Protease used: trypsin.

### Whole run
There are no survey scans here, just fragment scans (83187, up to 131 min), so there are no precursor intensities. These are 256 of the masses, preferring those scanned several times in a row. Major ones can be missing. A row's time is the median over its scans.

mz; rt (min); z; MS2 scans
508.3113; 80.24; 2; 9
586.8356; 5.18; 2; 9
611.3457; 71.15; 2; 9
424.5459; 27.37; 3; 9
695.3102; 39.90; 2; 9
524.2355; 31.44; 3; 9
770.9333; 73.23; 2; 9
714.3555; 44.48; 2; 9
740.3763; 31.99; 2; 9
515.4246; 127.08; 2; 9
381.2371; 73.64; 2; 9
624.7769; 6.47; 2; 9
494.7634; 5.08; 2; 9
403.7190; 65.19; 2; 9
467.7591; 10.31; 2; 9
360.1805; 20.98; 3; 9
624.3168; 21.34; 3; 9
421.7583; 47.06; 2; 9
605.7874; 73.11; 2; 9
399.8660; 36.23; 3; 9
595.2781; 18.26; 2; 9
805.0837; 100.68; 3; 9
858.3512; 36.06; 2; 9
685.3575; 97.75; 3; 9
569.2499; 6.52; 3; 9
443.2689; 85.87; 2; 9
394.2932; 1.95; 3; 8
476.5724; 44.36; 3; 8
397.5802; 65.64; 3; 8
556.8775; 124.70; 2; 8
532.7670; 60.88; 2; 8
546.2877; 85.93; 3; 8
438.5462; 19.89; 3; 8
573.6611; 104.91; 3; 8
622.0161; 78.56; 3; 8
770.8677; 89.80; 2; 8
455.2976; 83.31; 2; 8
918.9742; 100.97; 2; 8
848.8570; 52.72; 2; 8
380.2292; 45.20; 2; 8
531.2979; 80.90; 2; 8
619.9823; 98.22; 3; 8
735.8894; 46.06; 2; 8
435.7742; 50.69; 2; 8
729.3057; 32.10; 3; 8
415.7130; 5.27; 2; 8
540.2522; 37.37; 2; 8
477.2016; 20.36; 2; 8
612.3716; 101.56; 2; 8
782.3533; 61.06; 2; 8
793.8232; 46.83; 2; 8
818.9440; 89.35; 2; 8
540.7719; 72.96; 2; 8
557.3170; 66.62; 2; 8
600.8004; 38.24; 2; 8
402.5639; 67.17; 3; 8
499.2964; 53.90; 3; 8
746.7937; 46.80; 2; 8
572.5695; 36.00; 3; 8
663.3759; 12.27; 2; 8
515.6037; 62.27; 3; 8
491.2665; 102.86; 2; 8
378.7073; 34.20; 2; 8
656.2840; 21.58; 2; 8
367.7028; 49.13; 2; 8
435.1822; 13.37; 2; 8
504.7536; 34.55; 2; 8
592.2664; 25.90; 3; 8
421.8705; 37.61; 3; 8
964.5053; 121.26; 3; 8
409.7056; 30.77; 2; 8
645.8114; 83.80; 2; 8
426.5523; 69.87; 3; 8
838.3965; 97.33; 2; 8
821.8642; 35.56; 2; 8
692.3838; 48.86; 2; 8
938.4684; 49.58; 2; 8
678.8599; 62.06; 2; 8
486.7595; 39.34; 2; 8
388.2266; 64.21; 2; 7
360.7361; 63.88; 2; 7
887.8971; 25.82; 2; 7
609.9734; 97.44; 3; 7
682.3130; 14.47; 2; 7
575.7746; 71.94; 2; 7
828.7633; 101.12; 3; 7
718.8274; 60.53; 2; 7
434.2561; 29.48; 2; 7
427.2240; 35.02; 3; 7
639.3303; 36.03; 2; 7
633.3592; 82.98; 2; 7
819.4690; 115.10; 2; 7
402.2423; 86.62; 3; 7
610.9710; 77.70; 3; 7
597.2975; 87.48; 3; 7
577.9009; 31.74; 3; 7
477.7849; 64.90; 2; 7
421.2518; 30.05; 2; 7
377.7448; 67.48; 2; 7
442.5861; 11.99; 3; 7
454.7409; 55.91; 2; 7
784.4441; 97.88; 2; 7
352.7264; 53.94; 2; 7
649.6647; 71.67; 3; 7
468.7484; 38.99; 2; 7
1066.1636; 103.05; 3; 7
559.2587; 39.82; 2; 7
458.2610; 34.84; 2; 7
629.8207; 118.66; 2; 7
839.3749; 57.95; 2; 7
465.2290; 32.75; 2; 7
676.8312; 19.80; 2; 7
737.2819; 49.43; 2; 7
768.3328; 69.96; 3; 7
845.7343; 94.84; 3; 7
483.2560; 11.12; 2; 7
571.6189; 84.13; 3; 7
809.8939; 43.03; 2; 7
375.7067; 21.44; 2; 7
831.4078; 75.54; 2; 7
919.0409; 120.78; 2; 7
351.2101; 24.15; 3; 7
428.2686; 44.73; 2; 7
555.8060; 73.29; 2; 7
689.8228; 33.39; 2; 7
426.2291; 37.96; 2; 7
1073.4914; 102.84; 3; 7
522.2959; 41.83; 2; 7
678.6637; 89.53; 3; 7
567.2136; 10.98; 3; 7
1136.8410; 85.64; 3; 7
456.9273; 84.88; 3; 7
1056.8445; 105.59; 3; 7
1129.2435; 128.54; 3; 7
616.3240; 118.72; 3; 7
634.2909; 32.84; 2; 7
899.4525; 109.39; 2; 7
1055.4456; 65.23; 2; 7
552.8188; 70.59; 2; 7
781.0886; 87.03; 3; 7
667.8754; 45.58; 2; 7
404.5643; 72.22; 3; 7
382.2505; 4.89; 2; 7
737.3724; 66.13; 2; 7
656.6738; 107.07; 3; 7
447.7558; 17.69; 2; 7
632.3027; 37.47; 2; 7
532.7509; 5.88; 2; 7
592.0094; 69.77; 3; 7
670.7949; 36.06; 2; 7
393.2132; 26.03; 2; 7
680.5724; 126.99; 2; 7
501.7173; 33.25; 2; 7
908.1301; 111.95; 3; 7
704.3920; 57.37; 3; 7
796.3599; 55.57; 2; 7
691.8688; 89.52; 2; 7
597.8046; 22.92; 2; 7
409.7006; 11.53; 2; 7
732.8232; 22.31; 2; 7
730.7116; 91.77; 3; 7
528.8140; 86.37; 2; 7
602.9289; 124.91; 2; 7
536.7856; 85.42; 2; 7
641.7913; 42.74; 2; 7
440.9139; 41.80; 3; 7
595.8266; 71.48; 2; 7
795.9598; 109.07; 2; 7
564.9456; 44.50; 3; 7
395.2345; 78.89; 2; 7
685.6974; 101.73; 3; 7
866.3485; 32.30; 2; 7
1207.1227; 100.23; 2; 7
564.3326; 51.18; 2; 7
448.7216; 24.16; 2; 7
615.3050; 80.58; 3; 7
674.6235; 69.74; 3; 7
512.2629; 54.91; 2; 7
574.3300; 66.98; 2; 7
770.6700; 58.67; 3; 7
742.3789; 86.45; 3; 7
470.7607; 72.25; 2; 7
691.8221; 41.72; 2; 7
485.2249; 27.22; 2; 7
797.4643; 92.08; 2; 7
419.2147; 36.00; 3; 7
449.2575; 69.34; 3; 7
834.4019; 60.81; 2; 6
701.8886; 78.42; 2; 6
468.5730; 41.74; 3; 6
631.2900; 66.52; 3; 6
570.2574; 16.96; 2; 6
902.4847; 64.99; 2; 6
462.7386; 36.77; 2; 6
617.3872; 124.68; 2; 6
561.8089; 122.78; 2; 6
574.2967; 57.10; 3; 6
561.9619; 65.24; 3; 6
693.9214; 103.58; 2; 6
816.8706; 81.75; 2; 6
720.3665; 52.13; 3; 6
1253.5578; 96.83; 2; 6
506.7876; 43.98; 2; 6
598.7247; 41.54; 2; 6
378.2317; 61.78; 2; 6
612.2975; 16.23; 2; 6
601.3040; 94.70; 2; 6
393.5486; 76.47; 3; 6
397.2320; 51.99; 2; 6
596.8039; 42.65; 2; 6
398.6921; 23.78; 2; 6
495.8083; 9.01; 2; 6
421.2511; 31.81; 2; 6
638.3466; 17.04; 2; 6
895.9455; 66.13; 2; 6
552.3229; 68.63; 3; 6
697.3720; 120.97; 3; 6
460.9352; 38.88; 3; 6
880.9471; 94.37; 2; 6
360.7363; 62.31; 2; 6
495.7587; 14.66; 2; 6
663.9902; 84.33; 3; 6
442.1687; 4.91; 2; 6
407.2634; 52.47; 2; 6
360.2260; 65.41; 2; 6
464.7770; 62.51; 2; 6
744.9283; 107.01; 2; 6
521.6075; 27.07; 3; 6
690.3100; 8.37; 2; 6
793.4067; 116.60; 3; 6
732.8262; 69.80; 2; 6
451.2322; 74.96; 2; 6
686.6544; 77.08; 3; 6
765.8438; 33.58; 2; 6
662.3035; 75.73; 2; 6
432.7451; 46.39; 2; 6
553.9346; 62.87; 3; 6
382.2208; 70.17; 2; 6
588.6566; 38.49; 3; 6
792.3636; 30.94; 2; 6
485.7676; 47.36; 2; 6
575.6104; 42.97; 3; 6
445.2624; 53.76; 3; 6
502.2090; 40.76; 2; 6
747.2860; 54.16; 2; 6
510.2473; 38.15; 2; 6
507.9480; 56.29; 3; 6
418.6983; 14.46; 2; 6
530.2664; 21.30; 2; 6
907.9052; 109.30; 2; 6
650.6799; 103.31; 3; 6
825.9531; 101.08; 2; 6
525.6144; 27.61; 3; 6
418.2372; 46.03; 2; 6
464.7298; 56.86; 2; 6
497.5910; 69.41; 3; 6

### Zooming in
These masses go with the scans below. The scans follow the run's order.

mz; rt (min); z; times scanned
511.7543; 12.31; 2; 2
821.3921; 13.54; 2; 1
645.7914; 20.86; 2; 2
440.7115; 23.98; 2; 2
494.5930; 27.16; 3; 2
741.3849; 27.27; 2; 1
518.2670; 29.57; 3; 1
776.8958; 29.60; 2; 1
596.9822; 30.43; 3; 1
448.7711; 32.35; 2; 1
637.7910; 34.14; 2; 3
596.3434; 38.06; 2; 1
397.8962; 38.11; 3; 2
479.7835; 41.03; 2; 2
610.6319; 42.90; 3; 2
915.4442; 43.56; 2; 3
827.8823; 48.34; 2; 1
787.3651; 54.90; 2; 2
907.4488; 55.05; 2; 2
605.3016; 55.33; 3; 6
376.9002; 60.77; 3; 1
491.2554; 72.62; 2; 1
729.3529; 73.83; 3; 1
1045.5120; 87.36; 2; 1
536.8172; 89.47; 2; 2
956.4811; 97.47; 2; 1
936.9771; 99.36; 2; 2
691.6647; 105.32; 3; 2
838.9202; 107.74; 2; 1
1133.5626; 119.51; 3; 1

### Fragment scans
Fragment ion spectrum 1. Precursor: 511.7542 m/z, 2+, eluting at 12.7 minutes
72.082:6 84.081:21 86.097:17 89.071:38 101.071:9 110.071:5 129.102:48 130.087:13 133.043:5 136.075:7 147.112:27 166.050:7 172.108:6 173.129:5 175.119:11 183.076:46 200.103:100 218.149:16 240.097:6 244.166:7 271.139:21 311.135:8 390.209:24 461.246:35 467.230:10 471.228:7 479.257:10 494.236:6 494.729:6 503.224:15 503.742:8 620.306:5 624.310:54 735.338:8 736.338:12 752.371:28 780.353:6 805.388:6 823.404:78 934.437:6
Candidate: AQAQYAGTGR
Confidence: 99%
Fragment annotation: 101.071 = immonium Q; 136.075 = immonium Y; 172.108 = a2; 175.119 = y1; 183.076 = b2-NH3; 200.103 = b2; 271.139 = b3; 390.209 = y4; 461.246 = y5; 467.230 = y9-H2O++; 624.310 = y6; 735.338 = y7-NH3; 752.371 = y7; 805.388 = y8-H2O; 823.404 = y8; 934.437 = y9-NH3

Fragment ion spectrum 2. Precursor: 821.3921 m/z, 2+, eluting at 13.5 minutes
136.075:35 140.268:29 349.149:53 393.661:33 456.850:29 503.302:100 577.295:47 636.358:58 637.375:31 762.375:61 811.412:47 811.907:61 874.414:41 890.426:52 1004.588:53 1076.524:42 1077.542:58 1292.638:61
Candidate: no reliable match

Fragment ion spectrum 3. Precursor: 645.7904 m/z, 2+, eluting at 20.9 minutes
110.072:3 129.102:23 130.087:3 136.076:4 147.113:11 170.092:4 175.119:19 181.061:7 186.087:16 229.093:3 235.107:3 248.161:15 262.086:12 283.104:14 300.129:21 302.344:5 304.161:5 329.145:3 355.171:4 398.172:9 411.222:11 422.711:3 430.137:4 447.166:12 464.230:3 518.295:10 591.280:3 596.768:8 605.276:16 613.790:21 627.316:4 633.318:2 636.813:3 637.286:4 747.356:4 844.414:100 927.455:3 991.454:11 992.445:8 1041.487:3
Candidate: ANNM(+15.99)PNDTIER
Confidence: 99%
Fragment annotation: 175.119 = y1; 186.087 = b2; 229.093 = int(NN); 262.086 = int(NM(+15.99)); 283.104 = b3-NH3; 300.129 = b3; 304.161 = y2; 422.711 = y7++; 430.137 = b4-NH3; 447.166 = b4; 518.295 = y4; 613.790 = prec-CH4SO++; 633.318 = y5; 747.356 = y6; 844.414 = y7; 927.455 = y8-CH4SO; 991.454 = y8

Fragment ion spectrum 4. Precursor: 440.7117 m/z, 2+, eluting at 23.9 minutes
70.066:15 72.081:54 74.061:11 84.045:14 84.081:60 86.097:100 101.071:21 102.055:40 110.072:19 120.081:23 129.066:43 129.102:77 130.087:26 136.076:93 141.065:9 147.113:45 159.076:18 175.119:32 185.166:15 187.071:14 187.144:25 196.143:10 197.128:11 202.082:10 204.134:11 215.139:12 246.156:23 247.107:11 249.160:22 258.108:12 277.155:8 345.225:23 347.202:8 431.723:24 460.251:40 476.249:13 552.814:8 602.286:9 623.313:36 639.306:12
Candidate: AGEYDVAR
Confidence: 99%
Fragment annotation: 72.081 = immonium V; 84.045 = immonium E-H2O; 101.071 = a2; 102.055 = immonium E; 129.066 = b2; 136.076 = immonium Y; 175.119 = y1; 246.156 = y2; 258.108 = b3; 345.225 = y3; 460.251 = y4; 623.313 = y5

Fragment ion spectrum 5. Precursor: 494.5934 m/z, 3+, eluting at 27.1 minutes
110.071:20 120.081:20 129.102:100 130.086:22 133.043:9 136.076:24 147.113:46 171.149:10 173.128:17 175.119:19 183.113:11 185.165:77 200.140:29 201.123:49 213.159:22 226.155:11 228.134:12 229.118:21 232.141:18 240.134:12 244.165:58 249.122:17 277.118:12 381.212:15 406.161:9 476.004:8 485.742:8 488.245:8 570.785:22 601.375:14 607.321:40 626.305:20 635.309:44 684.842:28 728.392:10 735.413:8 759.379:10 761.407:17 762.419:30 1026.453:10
Candidate: IVEFEEKPEHPK
Confidence: 99%
Fragment annotation: 110.071 = immonium H; 120.081 = immonium F; 129.102 = y1-H2O; 130.086 = y1-NH3; 147.113 = y1; 185.165 = a2; 201.123 = int(VE-CO); 213.159 = b2; 226.155 = y2-H2O; 229.118 = int(VE); 244.165 = y2; 249.122 = int(EF-CO); 277.118 = int(EF); 406.161 = int(EFE); 488.245 = y8-H2O++; 570.785 = y9++; 607.321 = y5; 626.305 = y10-H2O++; 635.309 = y10++; 684.842 = y11++; 735.413 = y6

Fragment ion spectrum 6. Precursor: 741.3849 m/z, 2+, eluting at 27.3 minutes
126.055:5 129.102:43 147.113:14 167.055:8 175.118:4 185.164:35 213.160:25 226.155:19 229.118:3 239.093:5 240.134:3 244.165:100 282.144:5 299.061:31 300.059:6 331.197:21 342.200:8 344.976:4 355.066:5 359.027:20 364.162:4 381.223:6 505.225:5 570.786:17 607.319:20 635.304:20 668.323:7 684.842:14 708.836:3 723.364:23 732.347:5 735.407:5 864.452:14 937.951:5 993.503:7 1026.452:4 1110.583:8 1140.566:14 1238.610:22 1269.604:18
Same neutral mass as scan 5, at another charge and at about the same time. Recurring here: scan 5's b2, y1, y2, y5, y6, y9++, y10++ and y11++.
Candidate: IVEFEEKPEHPK
Confidence: 99%
Fragment annotation: 129.102 = y1-H2O; 147.113 = y1; 185.164 = a2; 213.160 = b2; 226.155 = y2-H2O; 229.118 = int(VE); 244.165 = y2; 342.200 = b3; 364.162 = int(PEH); 381.223 = y3; 505.225 = int(VEFE); 570.786 = y9++; 607.319 = y5; 635.304 = y10++; 668.323 = b11++; 684.842 = y11++; 735.407 = y6; 864.452 = y7; 993.503 = y8; 1140.566 = y9; 1238.610 = b10; 1269.604 = y10

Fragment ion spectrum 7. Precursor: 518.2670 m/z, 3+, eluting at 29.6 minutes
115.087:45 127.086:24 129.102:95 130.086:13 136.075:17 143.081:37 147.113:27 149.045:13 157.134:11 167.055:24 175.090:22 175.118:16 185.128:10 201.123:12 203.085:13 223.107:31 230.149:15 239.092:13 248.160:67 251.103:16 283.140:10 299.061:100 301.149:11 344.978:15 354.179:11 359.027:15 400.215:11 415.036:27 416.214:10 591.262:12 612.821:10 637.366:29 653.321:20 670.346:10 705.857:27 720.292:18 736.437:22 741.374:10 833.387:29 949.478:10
Candidate: AAADKFLETKDDTK
Confidence: 99%
Fragment annotation: 115.087 = a2; 129.102 = y1-H2O; 130.086 = y1-NH3; 143.081 = b2; 147.113 = y1; 230.149 = y2-H2O; 248.160 = y2; 354.179 = y6++; 612.821 = y10++; 653.321 = b12++; 670.346 = y11++; 705.857 = y12++; 741.374 = y13++; 949.478 = y8

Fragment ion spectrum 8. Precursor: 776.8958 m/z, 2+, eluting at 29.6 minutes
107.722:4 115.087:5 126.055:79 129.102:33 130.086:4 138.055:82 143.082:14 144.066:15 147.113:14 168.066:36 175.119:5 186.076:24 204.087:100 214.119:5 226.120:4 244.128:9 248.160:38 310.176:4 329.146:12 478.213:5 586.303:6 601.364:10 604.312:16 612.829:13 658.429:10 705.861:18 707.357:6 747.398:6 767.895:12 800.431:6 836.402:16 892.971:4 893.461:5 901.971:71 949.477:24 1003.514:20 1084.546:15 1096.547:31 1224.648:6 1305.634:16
Same neutral mass as scan 7, at another charge and at about the same time. The peaks in common include that scan's b2, y1, y2, y8, y10++ and y12++.
Candidate: AAADKFLETKDDTK
Confidence: 99%
Fragment annotation: 115.087 = a2; 129.102 = y1-H2O; 130.086 = y1-NH3; 143.082 = b2; 147.113 = y1; 214.119 = b3; 248.160 = y2; 329.146 = b4; 478.213 = y4; 586.303 = b6-H2O; 604.312 = b6; 612.829 = y10++; 705.861 = y12++; 707.357 = y6; 767.895 = prec-H2O++; 836.402 = y7; 949.477 = y8; 1096.547 = y9; 1224.648 = y10; 1305.634 = b12

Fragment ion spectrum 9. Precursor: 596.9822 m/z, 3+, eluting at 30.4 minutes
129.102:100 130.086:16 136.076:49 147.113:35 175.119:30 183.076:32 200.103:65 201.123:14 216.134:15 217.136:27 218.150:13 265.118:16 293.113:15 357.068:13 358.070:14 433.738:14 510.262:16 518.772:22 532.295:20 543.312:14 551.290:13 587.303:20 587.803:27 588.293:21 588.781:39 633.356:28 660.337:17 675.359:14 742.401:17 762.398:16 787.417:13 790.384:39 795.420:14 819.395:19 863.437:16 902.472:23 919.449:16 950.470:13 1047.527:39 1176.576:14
Candidate: AQVSKVEPSTETGSLQK
Confidence: 99%
Fragment annotation: 129.102 = y1-H2O; 130.086 = y1-NH3; 147.113 = y1; 183.076 = b2-NH3; 200.103 = b2; 588.781 = y11++; 633.356 = y6; 742.401 = b7; 762.398 = y7; 795.420 = y15++; 863.437 = y8; 950.470 = y9; 1047.527 = y10; 1176.576 = y11

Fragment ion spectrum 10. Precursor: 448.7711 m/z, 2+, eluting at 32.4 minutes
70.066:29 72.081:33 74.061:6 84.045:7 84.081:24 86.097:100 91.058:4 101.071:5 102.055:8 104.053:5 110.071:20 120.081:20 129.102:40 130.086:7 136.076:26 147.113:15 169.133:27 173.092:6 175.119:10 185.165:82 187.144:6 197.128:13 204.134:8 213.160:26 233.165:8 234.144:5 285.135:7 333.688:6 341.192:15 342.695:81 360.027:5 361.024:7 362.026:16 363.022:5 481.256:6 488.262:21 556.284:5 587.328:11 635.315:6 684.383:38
Candidate: IVPVFHGK
Confidence: 99%
Fragment annotation: 70.066 = immonium P; 72.081 = immonium V; 84.081 = immonium K-NH3; 86.097 = immonium L/I; 110.071 = immonium H; 120.081 = immonium F; 129.102 = y1-H2O; 130.086 = y1-NH3; 147.113 = y1; 169.133 = int(VP-CO); 185.165 = a2; 197.128 = int(VP); 204.134 = y2; 213.160 = b2; 285.135 = int(FH); 341.192 = y3; 342.695 = y6++; 481.256 = int(PVFH); 488.262 = y4; 587.328 = y5; 684.383 = y6

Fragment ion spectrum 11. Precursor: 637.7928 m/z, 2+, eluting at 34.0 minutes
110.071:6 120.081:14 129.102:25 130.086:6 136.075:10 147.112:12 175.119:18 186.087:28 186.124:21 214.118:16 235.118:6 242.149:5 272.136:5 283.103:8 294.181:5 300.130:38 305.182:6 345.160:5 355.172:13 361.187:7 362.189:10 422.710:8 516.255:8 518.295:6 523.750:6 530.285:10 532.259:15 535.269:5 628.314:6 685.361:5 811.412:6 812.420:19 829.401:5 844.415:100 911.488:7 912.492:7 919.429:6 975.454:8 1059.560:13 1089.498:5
Relative to scan 3, the neutral mass is about 16.00 Da lighter. Recurring here: that scan's b2, b3, y1, y4, y7 and y7++. Shifted by that mass: that scan's y8 to 975.454.
Candidate: ANNMPNDTIER
Confidence: 99%
Fragment annotation: 175.119 = y1; 186.087 = b2; 272.136 = a3; 283.103 = b3-NH3; 300.130 = b3; 422.710 = y7++; 518.295 = y4; 844.415 = y7; 975.454 = y8; 1089.498 = y9

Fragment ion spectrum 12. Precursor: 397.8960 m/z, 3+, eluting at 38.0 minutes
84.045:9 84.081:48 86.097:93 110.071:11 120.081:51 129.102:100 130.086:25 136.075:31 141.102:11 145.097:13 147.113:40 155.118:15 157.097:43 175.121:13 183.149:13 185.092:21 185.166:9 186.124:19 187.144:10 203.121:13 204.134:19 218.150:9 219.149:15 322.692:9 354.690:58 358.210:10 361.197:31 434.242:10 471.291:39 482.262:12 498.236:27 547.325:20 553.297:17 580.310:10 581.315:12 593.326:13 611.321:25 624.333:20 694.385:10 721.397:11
Candidate: KATGLPAATSFK
Confidence: 99%
Fragment annotation: 84.081 = immonium K-NH3; 86.097 = immonium L/I; 120.081 = immonium F; 129.102 = y1-H2O; 130.086 = y1-NH3; 147.113 = y1; 358.210 = b4; 361.197 = y7++; 471.291 = b5; 482.262 = y4; 553.297 = y5; 624.333 = y6; 721.397 = y7

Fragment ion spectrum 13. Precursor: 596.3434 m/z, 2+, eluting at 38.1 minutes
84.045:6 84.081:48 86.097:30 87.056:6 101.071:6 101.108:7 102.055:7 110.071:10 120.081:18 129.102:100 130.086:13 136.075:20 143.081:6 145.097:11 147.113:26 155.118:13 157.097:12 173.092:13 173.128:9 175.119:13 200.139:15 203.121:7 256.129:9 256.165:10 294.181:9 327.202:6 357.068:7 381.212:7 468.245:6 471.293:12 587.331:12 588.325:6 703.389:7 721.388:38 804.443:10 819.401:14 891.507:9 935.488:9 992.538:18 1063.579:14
The same neutral mass as scan 12, at another charge and at about the same time. The peaks in common include that scan's b5, y1 and y7.
Candidate: KATGLPAATSFK
Confidence: 99%
Fragment annotation: 84.081 = immonium K-NH3; 86.097 = immonium L/I; 101.108 = a1; 120.081 = immonium F; 129.102 = y1-H2O; 130.086 = y1-NH3; 147.113 = y1; 200.139 = b2; 294.181 = y2; 381.212 = y3; 471.293 = b5; 587.331 = prec-H2O++; 721.388 = y7; 992.538 = y10; 1063.579 = y11

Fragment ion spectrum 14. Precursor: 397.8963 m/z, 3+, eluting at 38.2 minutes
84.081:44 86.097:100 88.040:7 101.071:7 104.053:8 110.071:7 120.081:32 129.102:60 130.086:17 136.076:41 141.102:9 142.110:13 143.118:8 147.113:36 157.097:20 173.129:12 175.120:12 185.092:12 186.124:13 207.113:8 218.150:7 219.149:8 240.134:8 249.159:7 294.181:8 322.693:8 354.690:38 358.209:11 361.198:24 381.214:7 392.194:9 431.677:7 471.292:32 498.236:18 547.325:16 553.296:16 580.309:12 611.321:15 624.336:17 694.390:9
Same precursor as scan 12 and at about the same time. The peaks in common include that scan's b4, b5, y1, y5, y6 and y7++.
Candidate: KATGLPAATSFK
Confidence: 99%
Fragment annotation: 84.081 = immonium K-NH3; 86.097 = immonium L/I; 120.081 = immonium F; 129.102 = y1-H2O; 130.086 = y1-NH3; 147.113 = y1; 240.134 = int(PAA); 294.181 = y2; 358.209 = b4; 361.198 = y7++; 381.214 = y3; 471.292 = b5; 553.296 = y5; 624.336 = y6

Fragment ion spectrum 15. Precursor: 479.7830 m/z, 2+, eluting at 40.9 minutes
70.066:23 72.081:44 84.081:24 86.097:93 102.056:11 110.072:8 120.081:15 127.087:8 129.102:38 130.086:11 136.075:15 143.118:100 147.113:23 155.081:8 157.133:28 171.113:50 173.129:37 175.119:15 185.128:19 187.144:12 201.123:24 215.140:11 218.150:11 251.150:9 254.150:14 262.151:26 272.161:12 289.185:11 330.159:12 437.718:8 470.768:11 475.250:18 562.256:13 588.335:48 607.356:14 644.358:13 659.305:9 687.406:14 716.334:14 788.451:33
Candidate: AVTVIADAAK
Confidence: 99%
Fragment annotation: 72.081 = immonium V; 84.081 = immonium K-NH3; 86.097 = immonium L/I; 129.102 = y1-H2O; 130.086 = y1-NH3; 143.118 = a2; 147.113 = y1; 157.133 = int(IA-CO); 171.113 = b2; 185.128 = int(IA); 201.123 = y2-NH3; 218.150 = y2; 254.150 = b3-H2O; 272.161 = b3; 289.185 = y3; 475.250 = y5; 588.335 = y6; 687.406 = y7; 788.451 = y8

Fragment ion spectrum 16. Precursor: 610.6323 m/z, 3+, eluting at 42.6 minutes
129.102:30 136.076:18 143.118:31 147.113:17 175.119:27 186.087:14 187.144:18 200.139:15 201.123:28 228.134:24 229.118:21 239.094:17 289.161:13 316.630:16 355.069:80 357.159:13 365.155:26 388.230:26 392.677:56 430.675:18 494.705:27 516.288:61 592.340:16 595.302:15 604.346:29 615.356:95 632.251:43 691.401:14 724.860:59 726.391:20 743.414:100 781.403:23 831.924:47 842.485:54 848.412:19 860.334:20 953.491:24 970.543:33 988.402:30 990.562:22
Candidate: TVHM(+15.99)M(+15.99)PMQVQVQVNR
Confidence: 98%
Fragment annotation: 175.119 = y1; 200.139 = int(QV-CO); 201.123 = b2; 228.134 = int(QV); 289.161 = y2; 316.630 = b5++; 357.159 = int(PMQ); 365.155 = b6++; 388.230 = y3; 430.675 = b7++; 494.705 = b8++; 516.288 = y4; 615.356 = y5; 632.251 = b5; 726.391 = y6-NH3; 743.414 = y6; 842.485 = y7; 970.543 = y8; 988.402 = b8

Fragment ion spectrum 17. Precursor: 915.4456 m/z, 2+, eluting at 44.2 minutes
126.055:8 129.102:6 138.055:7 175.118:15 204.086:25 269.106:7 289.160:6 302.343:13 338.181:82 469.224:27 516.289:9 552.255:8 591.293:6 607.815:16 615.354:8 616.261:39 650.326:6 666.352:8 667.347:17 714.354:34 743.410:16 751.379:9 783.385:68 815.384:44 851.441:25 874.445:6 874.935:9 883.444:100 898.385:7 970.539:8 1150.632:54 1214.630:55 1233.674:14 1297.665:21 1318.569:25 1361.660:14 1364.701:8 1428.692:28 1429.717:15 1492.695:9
Same neutral mass as scan 16, at another charge, but 2 min later. A modification may sit on another residue here, which would move the fragments between the two sites. The peaks in common include scan 16's y1, y2, y4, y5, y6 and y8.
Candidate: TVHMM(+15.99)PM(+15.99)QVQVQVNR
Confidence: 99%
Fragment annotation: 175.118 = y1; 289.160 = y2; 338.181 = b3; 469.224 = b4; 516.289 = y4; 552.255 = b5-CH4SO; 607.815 = y10++; 615.354 = y5; 616.261 = b5; 743.410 = y6; 783.385 = y13-CH4SO++; 815.384 = y13++; 883.444 = prec-CH4SO++; 970.539 = y8; 1150.632 = y10-CH4SO; 1214.630 = y10; 1297.665 = y11-CH4SO; 1361.660 = y11; 1492.695 = y12

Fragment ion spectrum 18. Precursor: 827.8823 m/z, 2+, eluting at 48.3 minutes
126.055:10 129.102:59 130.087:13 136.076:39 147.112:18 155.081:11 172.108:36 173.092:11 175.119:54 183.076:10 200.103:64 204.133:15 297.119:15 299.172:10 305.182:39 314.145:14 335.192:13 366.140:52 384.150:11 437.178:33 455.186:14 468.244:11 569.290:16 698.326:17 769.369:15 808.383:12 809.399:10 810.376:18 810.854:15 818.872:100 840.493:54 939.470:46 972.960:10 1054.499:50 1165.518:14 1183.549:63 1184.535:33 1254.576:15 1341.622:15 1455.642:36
Candidate: QANSAEDLGAETYTGK
Confidence: 99%
Fragment annotation: 129.102 = y1-H2O; 130.087 = y1-NH3; 136.076 = immonium Y; 147.112 = y1; 172.108 = a2; 183.076 = b2-NH3; 200.103 = b2; 204.133 = y2; 297.119 = b3-NH3; 305.182 = y3; 314.145 = b3; 384.150 = b4-NH3; 455.186 = b5-NH3; 468.244 = y4; 569.290 = y5; 698.326 = y6; 769.369 = y7; 808.383 = y8-H2O; 818.872 = prec-H2O++; 939.470 = y9; 1054.499 = y10; 1165.518 = y11-H2O; 1183.549 = y11; 1254.576 = y12; 1341.622 = y13; 1455.642 = y14

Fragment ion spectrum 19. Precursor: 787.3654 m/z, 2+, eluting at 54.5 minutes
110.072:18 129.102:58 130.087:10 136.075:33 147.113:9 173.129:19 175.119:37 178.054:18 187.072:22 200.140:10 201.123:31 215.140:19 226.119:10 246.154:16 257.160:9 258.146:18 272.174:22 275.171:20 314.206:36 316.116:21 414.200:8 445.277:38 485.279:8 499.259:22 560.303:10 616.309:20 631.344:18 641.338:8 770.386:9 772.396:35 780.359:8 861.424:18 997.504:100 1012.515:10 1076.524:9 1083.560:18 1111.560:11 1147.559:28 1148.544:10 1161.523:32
Candidate: ADEFNPQGVDQTPR
Confidence: 99%
Fragment annotation: 175.119 = y1; 187.072 = b2; 272.174 = y2; 316.116 = b3; 499.259 = y9++; 616.309 = y5; 772.396 = y7; 997.504 = y9; 1111.560 = y10

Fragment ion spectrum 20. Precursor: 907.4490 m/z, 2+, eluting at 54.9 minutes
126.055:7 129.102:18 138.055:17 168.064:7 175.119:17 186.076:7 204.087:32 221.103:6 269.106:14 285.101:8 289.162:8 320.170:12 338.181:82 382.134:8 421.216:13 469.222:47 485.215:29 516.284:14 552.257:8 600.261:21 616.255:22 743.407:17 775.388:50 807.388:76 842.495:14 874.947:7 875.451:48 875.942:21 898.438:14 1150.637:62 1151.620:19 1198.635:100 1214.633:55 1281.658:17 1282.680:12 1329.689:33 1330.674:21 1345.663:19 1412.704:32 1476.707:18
Candidate: TVHMM(+15.99)PMQVQVQVNR
Confidence: 50%
Next best: TVHMMPM(+15.99)QVQVQVNR (confidence 45%); TVHM(+15.99)MPMQVQVQVNR (confidence 5%)
Fragment annotation (best match): 175.119 = y1; 269.106 = int(HM); 289.162 = y2; 320.170 = b3-H2O; 338.181 = b3; 469.222 = b4; 516.284 = y4; 552.257 = b5-CH4SO; 600.261 = b10++; 616.255 = b5; 743.407 = y6; 775.388 = y13-CH4SO++; 807.388 = y13++; 842.495 = y7; 875.451 = prec-CH4SO++; 898.438 = prec-H2O++; 1198.635 = y10; 1345.663 = y11; 1412.704 = y12-CH4SO; 1476.707 = y12

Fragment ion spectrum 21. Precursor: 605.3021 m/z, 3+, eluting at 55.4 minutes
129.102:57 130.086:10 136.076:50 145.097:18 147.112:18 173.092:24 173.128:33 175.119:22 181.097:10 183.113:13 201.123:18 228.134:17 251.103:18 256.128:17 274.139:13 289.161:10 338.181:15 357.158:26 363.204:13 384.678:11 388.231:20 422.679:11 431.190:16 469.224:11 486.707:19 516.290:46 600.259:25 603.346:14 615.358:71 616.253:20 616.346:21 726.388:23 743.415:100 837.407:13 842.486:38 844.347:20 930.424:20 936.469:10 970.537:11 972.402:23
Compared with scan 16, this peptide measures about 15.99 Da lighter. Recurring here: scan 16's y1, y2, y3, y4, y5, y6, y7 and y8. Moved by the same mass, divided by the ion's charge: scan 16's b5 to 616.253, b6++ to 357.158, b7++ to 422.679, b8 to 972.402, b8++ to 486.707.
Candidate: TVHMM(+15.99)PMQVQVQVNR
Confidence: 75%
Next best: TVHMMPM(+15.99)QVQVQVNR (confidence 20%)
Fragment annotation (best match): 173.128 = a2; 175.119 = y1; 183.113 = b2-H2O; 201.123 = b2; 228.134 = int(QV); 289.161 = y2; 338.181 = b3; 357.158 = b6++; 388.231 = y3; 422.679 = b7++; 469.224 = b4; 486.707 = b8++; 516.290 = y4; 615.358 = y5; 616.253 = b5; 726.388 = y6-NH3; 743.415 = y6; 842.486 = y7; 844.347 = b7; 970.537 = y8; 972.402 = b8

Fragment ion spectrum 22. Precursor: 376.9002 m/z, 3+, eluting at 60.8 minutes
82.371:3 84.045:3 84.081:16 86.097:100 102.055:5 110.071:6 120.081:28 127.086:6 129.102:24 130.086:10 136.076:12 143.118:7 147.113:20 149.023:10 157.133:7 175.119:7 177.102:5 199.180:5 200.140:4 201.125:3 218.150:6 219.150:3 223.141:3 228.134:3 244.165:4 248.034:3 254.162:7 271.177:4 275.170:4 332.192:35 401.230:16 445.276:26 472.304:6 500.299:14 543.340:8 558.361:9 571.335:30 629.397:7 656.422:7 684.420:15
Candidate: RPFVAILGGAK
Confidence: 99%
Fragment annotation: 84.081 = immonium K-NH3; 86.097 = immonium L/I; 120.081 = immonium F; 129.102 = y1-H2O; 130.086 = y1-NH3; 147.113 = y1; 200.140 = y2-H2O; 201.125 = y2-NH3; 218.150 = y2; 223.141 = y5++; 228.134 = int(LGG); 254.162 = b2; 275.170 = y3; 332.192 = y4; 401.230 = b3; 445.276 = y5; 472.304 = a4; 500.299 = b4; 543.340 = a5; 558.361 = y6; 571.335 = b5; 629.397 = y7; 656.422 = a6; 684.420 = b6

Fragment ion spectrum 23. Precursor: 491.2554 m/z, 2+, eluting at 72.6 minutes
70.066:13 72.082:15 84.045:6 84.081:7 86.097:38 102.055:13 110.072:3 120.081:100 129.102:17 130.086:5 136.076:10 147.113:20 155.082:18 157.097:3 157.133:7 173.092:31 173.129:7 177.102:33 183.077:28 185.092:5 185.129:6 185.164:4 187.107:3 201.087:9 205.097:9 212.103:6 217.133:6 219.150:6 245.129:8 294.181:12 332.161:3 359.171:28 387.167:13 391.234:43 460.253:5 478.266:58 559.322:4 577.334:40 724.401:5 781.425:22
Candidate: EAGFVSPFK
Confidence: 99%
Fragment annotation: 70.066 = immonium P; 72.082 = immonium V; 84.045 = immonium E-H2O; 84.081 = immonium K-NH3; 102.055 = a1; 120.081 = immonium F; 129.102 = y1-H2O; 130.086 = y1-NH3; 147.113 = y1; 157.097 = int(SP-CO); 173.092 = a2; 177.102 = int(GF-CO); 183.077 = b2-H2O; 185.092 = int(SP); 187.107 = int(VS); 201.087 = b2; 205.097 = int(GF); 217.133 = int(PF-CO); 245.129 = int(PF); 294.181 = y2; 332.161 = int(SPF); 387.167 = b4-H2O; 391.234 = y3; 460.253 = y4-H2O; 478.266 = y4; 559.322 = y5-H2O; 577.334 = y5; 724.401 = y6; 781.425 = y7

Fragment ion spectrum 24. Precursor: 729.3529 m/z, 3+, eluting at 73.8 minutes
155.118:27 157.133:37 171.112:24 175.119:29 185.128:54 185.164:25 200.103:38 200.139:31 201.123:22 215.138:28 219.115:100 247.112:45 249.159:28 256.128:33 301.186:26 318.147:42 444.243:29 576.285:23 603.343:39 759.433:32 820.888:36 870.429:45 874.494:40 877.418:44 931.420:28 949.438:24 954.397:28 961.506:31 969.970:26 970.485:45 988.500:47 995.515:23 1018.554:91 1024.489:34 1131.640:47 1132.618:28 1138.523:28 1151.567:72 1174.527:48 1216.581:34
Candidate: M(+15.99)VAQVSSDTVYNDVDELRK selected as M+1
Confidence: 90%
Fragment annotation: 200.139 = y3-NH3++; 219.115 = a2; 247.112 = b2; 318.147 = b3; 576.285 = y9++; 759.433 = y6; 820.888 = y14++; 870.429 = y15++; 969.970 = y17++; 970.485 = y8-H2O; 988.500 = y8; 1151.567 = y9

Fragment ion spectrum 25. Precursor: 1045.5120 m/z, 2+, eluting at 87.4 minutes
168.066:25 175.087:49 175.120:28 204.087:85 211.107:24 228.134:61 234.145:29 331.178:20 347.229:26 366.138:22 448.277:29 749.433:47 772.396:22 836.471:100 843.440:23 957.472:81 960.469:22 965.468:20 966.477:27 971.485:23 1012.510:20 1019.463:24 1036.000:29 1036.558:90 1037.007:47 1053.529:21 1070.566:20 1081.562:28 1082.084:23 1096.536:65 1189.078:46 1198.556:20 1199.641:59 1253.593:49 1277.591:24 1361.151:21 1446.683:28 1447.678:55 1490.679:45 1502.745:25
Candidate: EQDSKDSTYSLSSTLTLSK
Confidence: 90%
Fragment annotation: 234.145 = y2; 347.229 = y3; 448.277 = y4; 749.433 = y7; 836.471 = y8; 1037.007 = prec-NH3++; 1199.641 = y11; 1502.745 = y14

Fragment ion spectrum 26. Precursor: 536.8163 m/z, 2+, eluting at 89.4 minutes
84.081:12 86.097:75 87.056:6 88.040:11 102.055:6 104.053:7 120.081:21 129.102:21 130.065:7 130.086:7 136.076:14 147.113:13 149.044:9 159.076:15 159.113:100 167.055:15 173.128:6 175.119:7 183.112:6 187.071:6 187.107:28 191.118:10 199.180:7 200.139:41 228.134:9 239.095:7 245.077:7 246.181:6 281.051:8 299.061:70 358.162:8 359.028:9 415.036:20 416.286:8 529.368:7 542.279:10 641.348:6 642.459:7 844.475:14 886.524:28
Candidate: SVDELIAVVK
Confidence: 99%
Fragment annotation: 84.081 = immonium K-NH3; 86.097 = immonium L/I; 88.040 = immonium D; 102.055 = immonium E; 129.102 = y1-H2O; 130.086 = y1-NH3; 147.113 = y1; 159.113 = a2; 187.107 = b2; 245.077 = int(DE); 246.181 = y2; 358.162 = int(DEL); 416.286 = y4; 529.368 = y5; 642.459 = y6; 886.524 = y8

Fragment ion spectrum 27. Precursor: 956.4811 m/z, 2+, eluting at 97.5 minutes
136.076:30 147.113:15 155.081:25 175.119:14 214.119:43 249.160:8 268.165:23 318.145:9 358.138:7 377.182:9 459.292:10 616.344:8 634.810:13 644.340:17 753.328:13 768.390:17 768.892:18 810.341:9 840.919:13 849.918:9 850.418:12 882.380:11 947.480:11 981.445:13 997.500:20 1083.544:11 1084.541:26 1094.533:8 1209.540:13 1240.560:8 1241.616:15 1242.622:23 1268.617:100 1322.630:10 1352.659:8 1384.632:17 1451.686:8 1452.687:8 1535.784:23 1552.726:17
Candidate: VNYPGLPSSPYYDLAQK
Confidence: 90%
Fragment annotation: 136.076 = immonium Y; 147.113 = y1; 155.081 = int(PG); 214.119 = b2; 268.165 = int(PGL); 318.145 = int(YPG); 377.182 = b3; 459.292 = y4; 616.344 = a6; 634.810 = y11++; 644.340 = b6; 768.390 = y14++; 768.892 = y14++ iso1; 840.919 = y15-H2O++; 849.918 = y15++; 850.418 = y15++ iso1; 947.480 = prec-H2O++; 997.500 = y8; 1084.541 = y9; 1268.617 = y11; 1535.784 = y14

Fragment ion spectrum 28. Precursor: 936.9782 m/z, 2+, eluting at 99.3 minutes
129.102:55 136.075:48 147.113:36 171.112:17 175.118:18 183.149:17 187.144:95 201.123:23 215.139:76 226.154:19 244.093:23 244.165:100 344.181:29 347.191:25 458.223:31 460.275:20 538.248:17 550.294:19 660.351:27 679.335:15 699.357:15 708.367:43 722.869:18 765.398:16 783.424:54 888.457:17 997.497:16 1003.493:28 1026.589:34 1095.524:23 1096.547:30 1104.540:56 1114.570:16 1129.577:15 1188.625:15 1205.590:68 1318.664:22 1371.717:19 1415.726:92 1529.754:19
Candidate: TLENPLTTDEVAEIAEK
Confidence: 99%
Fragment annotation: 129.102 = y1-H2O; 147.113 = y1; 171.112 = int(VA); 187.144 = a2; 215.139 = b2; 244.093 = int(EN); 344.181 = b3; 347.191 = y3; 458.223 = b4; 460.275 = y4; 538.248 = b5-NH3; 660.351 = y6; 699.357 = y13-H2O++; 708.367 = y13++; 765.398 = y14++; 888.457 = y8; 1003.493 = y9; 1104.540 = y10; 1205.590 = y11; 1318.664 = y12; 1415.726 = y13; 1529.754 = y14

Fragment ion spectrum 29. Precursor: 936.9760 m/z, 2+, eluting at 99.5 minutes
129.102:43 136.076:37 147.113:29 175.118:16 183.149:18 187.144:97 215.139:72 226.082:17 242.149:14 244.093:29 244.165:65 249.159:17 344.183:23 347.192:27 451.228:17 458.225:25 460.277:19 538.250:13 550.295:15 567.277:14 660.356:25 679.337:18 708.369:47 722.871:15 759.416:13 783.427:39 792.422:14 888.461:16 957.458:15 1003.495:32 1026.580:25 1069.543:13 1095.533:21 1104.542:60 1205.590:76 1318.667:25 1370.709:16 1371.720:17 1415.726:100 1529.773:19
Same precursor as scan 28 and at about the same time. Shared peaks include scan 28's y8, y9, y10, y11, y12, y13, y13++ and y14.
Candidate: TLENPLTTDEVAEIAEK
Confidence: 99%
Fragment annotation: 129.102 = y1-H2O; 147.113 = y1; 187.144 = a2; 215.139 = b2; 226.082 = int(EN-H2O); 244.093 = int(EN); 344.183 = b3; 347.192 = y3; 458.225 = b4; 460.277 = y4; 538.250 = b5-NH3; 660.356 = y6; 708.369 = y13++; 888.461 = y8; 1003.495 = y9; 1104.542 = y10; 1205.590 = y11; 1318.667 = y12; 1415.726 = y13; 1529.773 = y14

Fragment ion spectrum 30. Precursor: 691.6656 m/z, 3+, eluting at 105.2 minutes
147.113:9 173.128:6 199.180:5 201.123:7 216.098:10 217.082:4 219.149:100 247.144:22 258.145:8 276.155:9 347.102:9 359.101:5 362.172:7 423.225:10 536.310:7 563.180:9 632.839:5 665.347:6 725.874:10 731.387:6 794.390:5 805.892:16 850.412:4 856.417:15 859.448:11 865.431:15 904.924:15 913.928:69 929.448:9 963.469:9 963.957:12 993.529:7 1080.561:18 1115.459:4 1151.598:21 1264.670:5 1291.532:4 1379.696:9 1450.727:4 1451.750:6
Candidate: SQSAFSEDGLAVGAGLEDLGK + a sodium ion in place of a proton (+21.982 Da) (site open)
Confidence: 40%
Fragment annotation: 147.113 = y1; 216.098 = b2; 731.387 = y7; 850.412 = y17++; 859.448 = y9; 929.448 = y19++; 1115.459 = b11

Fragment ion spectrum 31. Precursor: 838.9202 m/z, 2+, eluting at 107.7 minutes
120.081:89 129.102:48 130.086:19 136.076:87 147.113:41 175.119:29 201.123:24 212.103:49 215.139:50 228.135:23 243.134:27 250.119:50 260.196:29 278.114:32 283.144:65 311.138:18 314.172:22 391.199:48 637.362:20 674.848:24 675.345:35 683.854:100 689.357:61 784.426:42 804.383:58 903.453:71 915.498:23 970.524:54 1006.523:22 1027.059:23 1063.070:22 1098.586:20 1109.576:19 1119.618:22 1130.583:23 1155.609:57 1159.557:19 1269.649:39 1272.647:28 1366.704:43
Candidate: YFPNGGGSIFTFEIK
Confidence: 99%
Fragment annotation: 120.081 = immonium F; 129.102 = y1-H2O; 130.086 = y1-NH3; 136.076 = immonium Y; 147.113 = y1; 201.123 = int(SI); 212.103 = int(PN); 215.139 = int(EI-CO); 243.134 = int(EI); 260.196 = y2; 283.144 = a2; 311.138 = b2; 637.362 = y5; 674.848 = y13-H2O++; 675.345 = y13-NH3++; 683.854 = y13++; 784.426 = y6; 1098.586 = y10; 1155.609 = y11; 1269.649 = y12; 1366.704 = y13

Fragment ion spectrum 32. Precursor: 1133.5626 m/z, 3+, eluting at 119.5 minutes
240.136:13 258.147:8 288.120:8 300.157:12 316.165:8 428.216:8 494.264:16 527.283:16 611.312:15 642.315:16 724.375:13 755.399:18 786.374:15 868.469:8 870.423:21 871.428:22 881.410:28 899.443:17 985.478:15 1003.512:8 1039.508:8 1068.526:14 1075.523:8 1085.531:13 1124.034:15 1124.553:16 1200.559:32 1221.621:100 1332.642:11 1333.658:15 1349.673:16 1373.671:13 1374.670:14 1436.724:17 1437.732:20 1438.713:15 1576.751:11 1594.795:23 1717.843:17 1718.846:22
Candidate: AVEAGVDIIDTAMSPFALGTSQPATEVMVEAFK selected as M+3
Confidence: 90%
Fragment annotation: 288.120 = int(DTA); 300.157 = b3; 316.165 = int(PFA); 428.216 = b5; 494.264 = y4; 527.283 = b6; 611.312 = y11++; 642.315 = b7; 724.375 = y6; 755.399 = b8; 868.469 = b9; 1003.512 = y19-NH3++; 1124.553 = y10; 1221.621 = y11; 1332.642 = y12-NH3; 1349.673 = y12; 1373.671 = b14; 1374.670 = b14 iso1; 1436.724 = y13; 1437.732 = y13 iso1; 1576.751 = y15-H2O; 1594.795 = y15

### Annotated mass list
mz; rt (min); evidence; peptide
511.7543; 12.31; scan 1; AQAQYAGTGR
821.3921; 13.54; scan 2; unassigned
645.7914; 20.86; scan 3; ANNM(+15.99)PNDTIER
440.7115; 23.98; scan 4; AGEYDVAR
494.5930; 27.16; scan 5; IVEFEEKPEHPK
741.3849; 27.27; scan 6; IVEFEEKPEHPK
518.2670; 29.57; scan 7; AAADKFLETKDDTK
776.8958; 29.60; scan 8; AAADKFLETKDDTK
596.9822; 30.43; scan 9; AQVSKVEPSTETGSLQK
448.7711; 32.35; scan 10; IVPVFHGK
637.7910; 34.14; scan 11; ANNMPNDTIER
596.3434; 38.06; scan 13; KATGLPAATSFK
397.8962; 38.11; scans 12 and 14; KATGLPAATSFK
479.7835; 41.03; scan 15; AVTVIADAAK
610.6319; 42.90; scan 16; TVHM(+15.99)M(+15.99)PMQVQVQVNR
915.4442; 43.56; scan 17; TVHMM(+15.99)PM(+15.99)QVQVQVNR
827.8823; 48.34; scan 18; QANSAEDLGAETYTGK
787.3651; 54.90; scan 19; ADEFNPQGVDQTPR
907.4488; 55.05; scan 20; TVHMM(+15.99)PMQVQVQVNR (site uncertain)
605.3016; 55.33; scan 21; TVHMM(+15.99)PMQVQVQVNR (site uncertain)
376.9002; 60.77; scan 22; RPFVAILGGAK
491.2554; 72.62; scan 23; EAGFVSPFK
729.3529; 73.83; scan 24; M(+15.99)VAQVSSDTVYNDVDELRK selected as M+1
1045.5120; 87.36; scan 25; EQDSKDSTYSLSSTLTLSK
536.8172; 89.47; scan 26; SVDELIAVVK
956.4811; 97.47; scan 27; VNYPGLPSSPYYDLAQK
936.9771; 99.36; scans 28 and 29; TLENPLTTDEVAEIAEK
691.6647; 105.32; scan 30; SQSAFSEDGLAVGAGLEDLGK, carrying a sodium ion in place of a proton (+21.982 Da) at an undetermined site (only a guess)
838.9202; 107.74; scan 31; YFPNGGGSIFTFEIK
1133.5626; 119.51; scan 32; AVEAGVDIIDTAMSPFALGTSQPATEVMVEAFK selected as M+3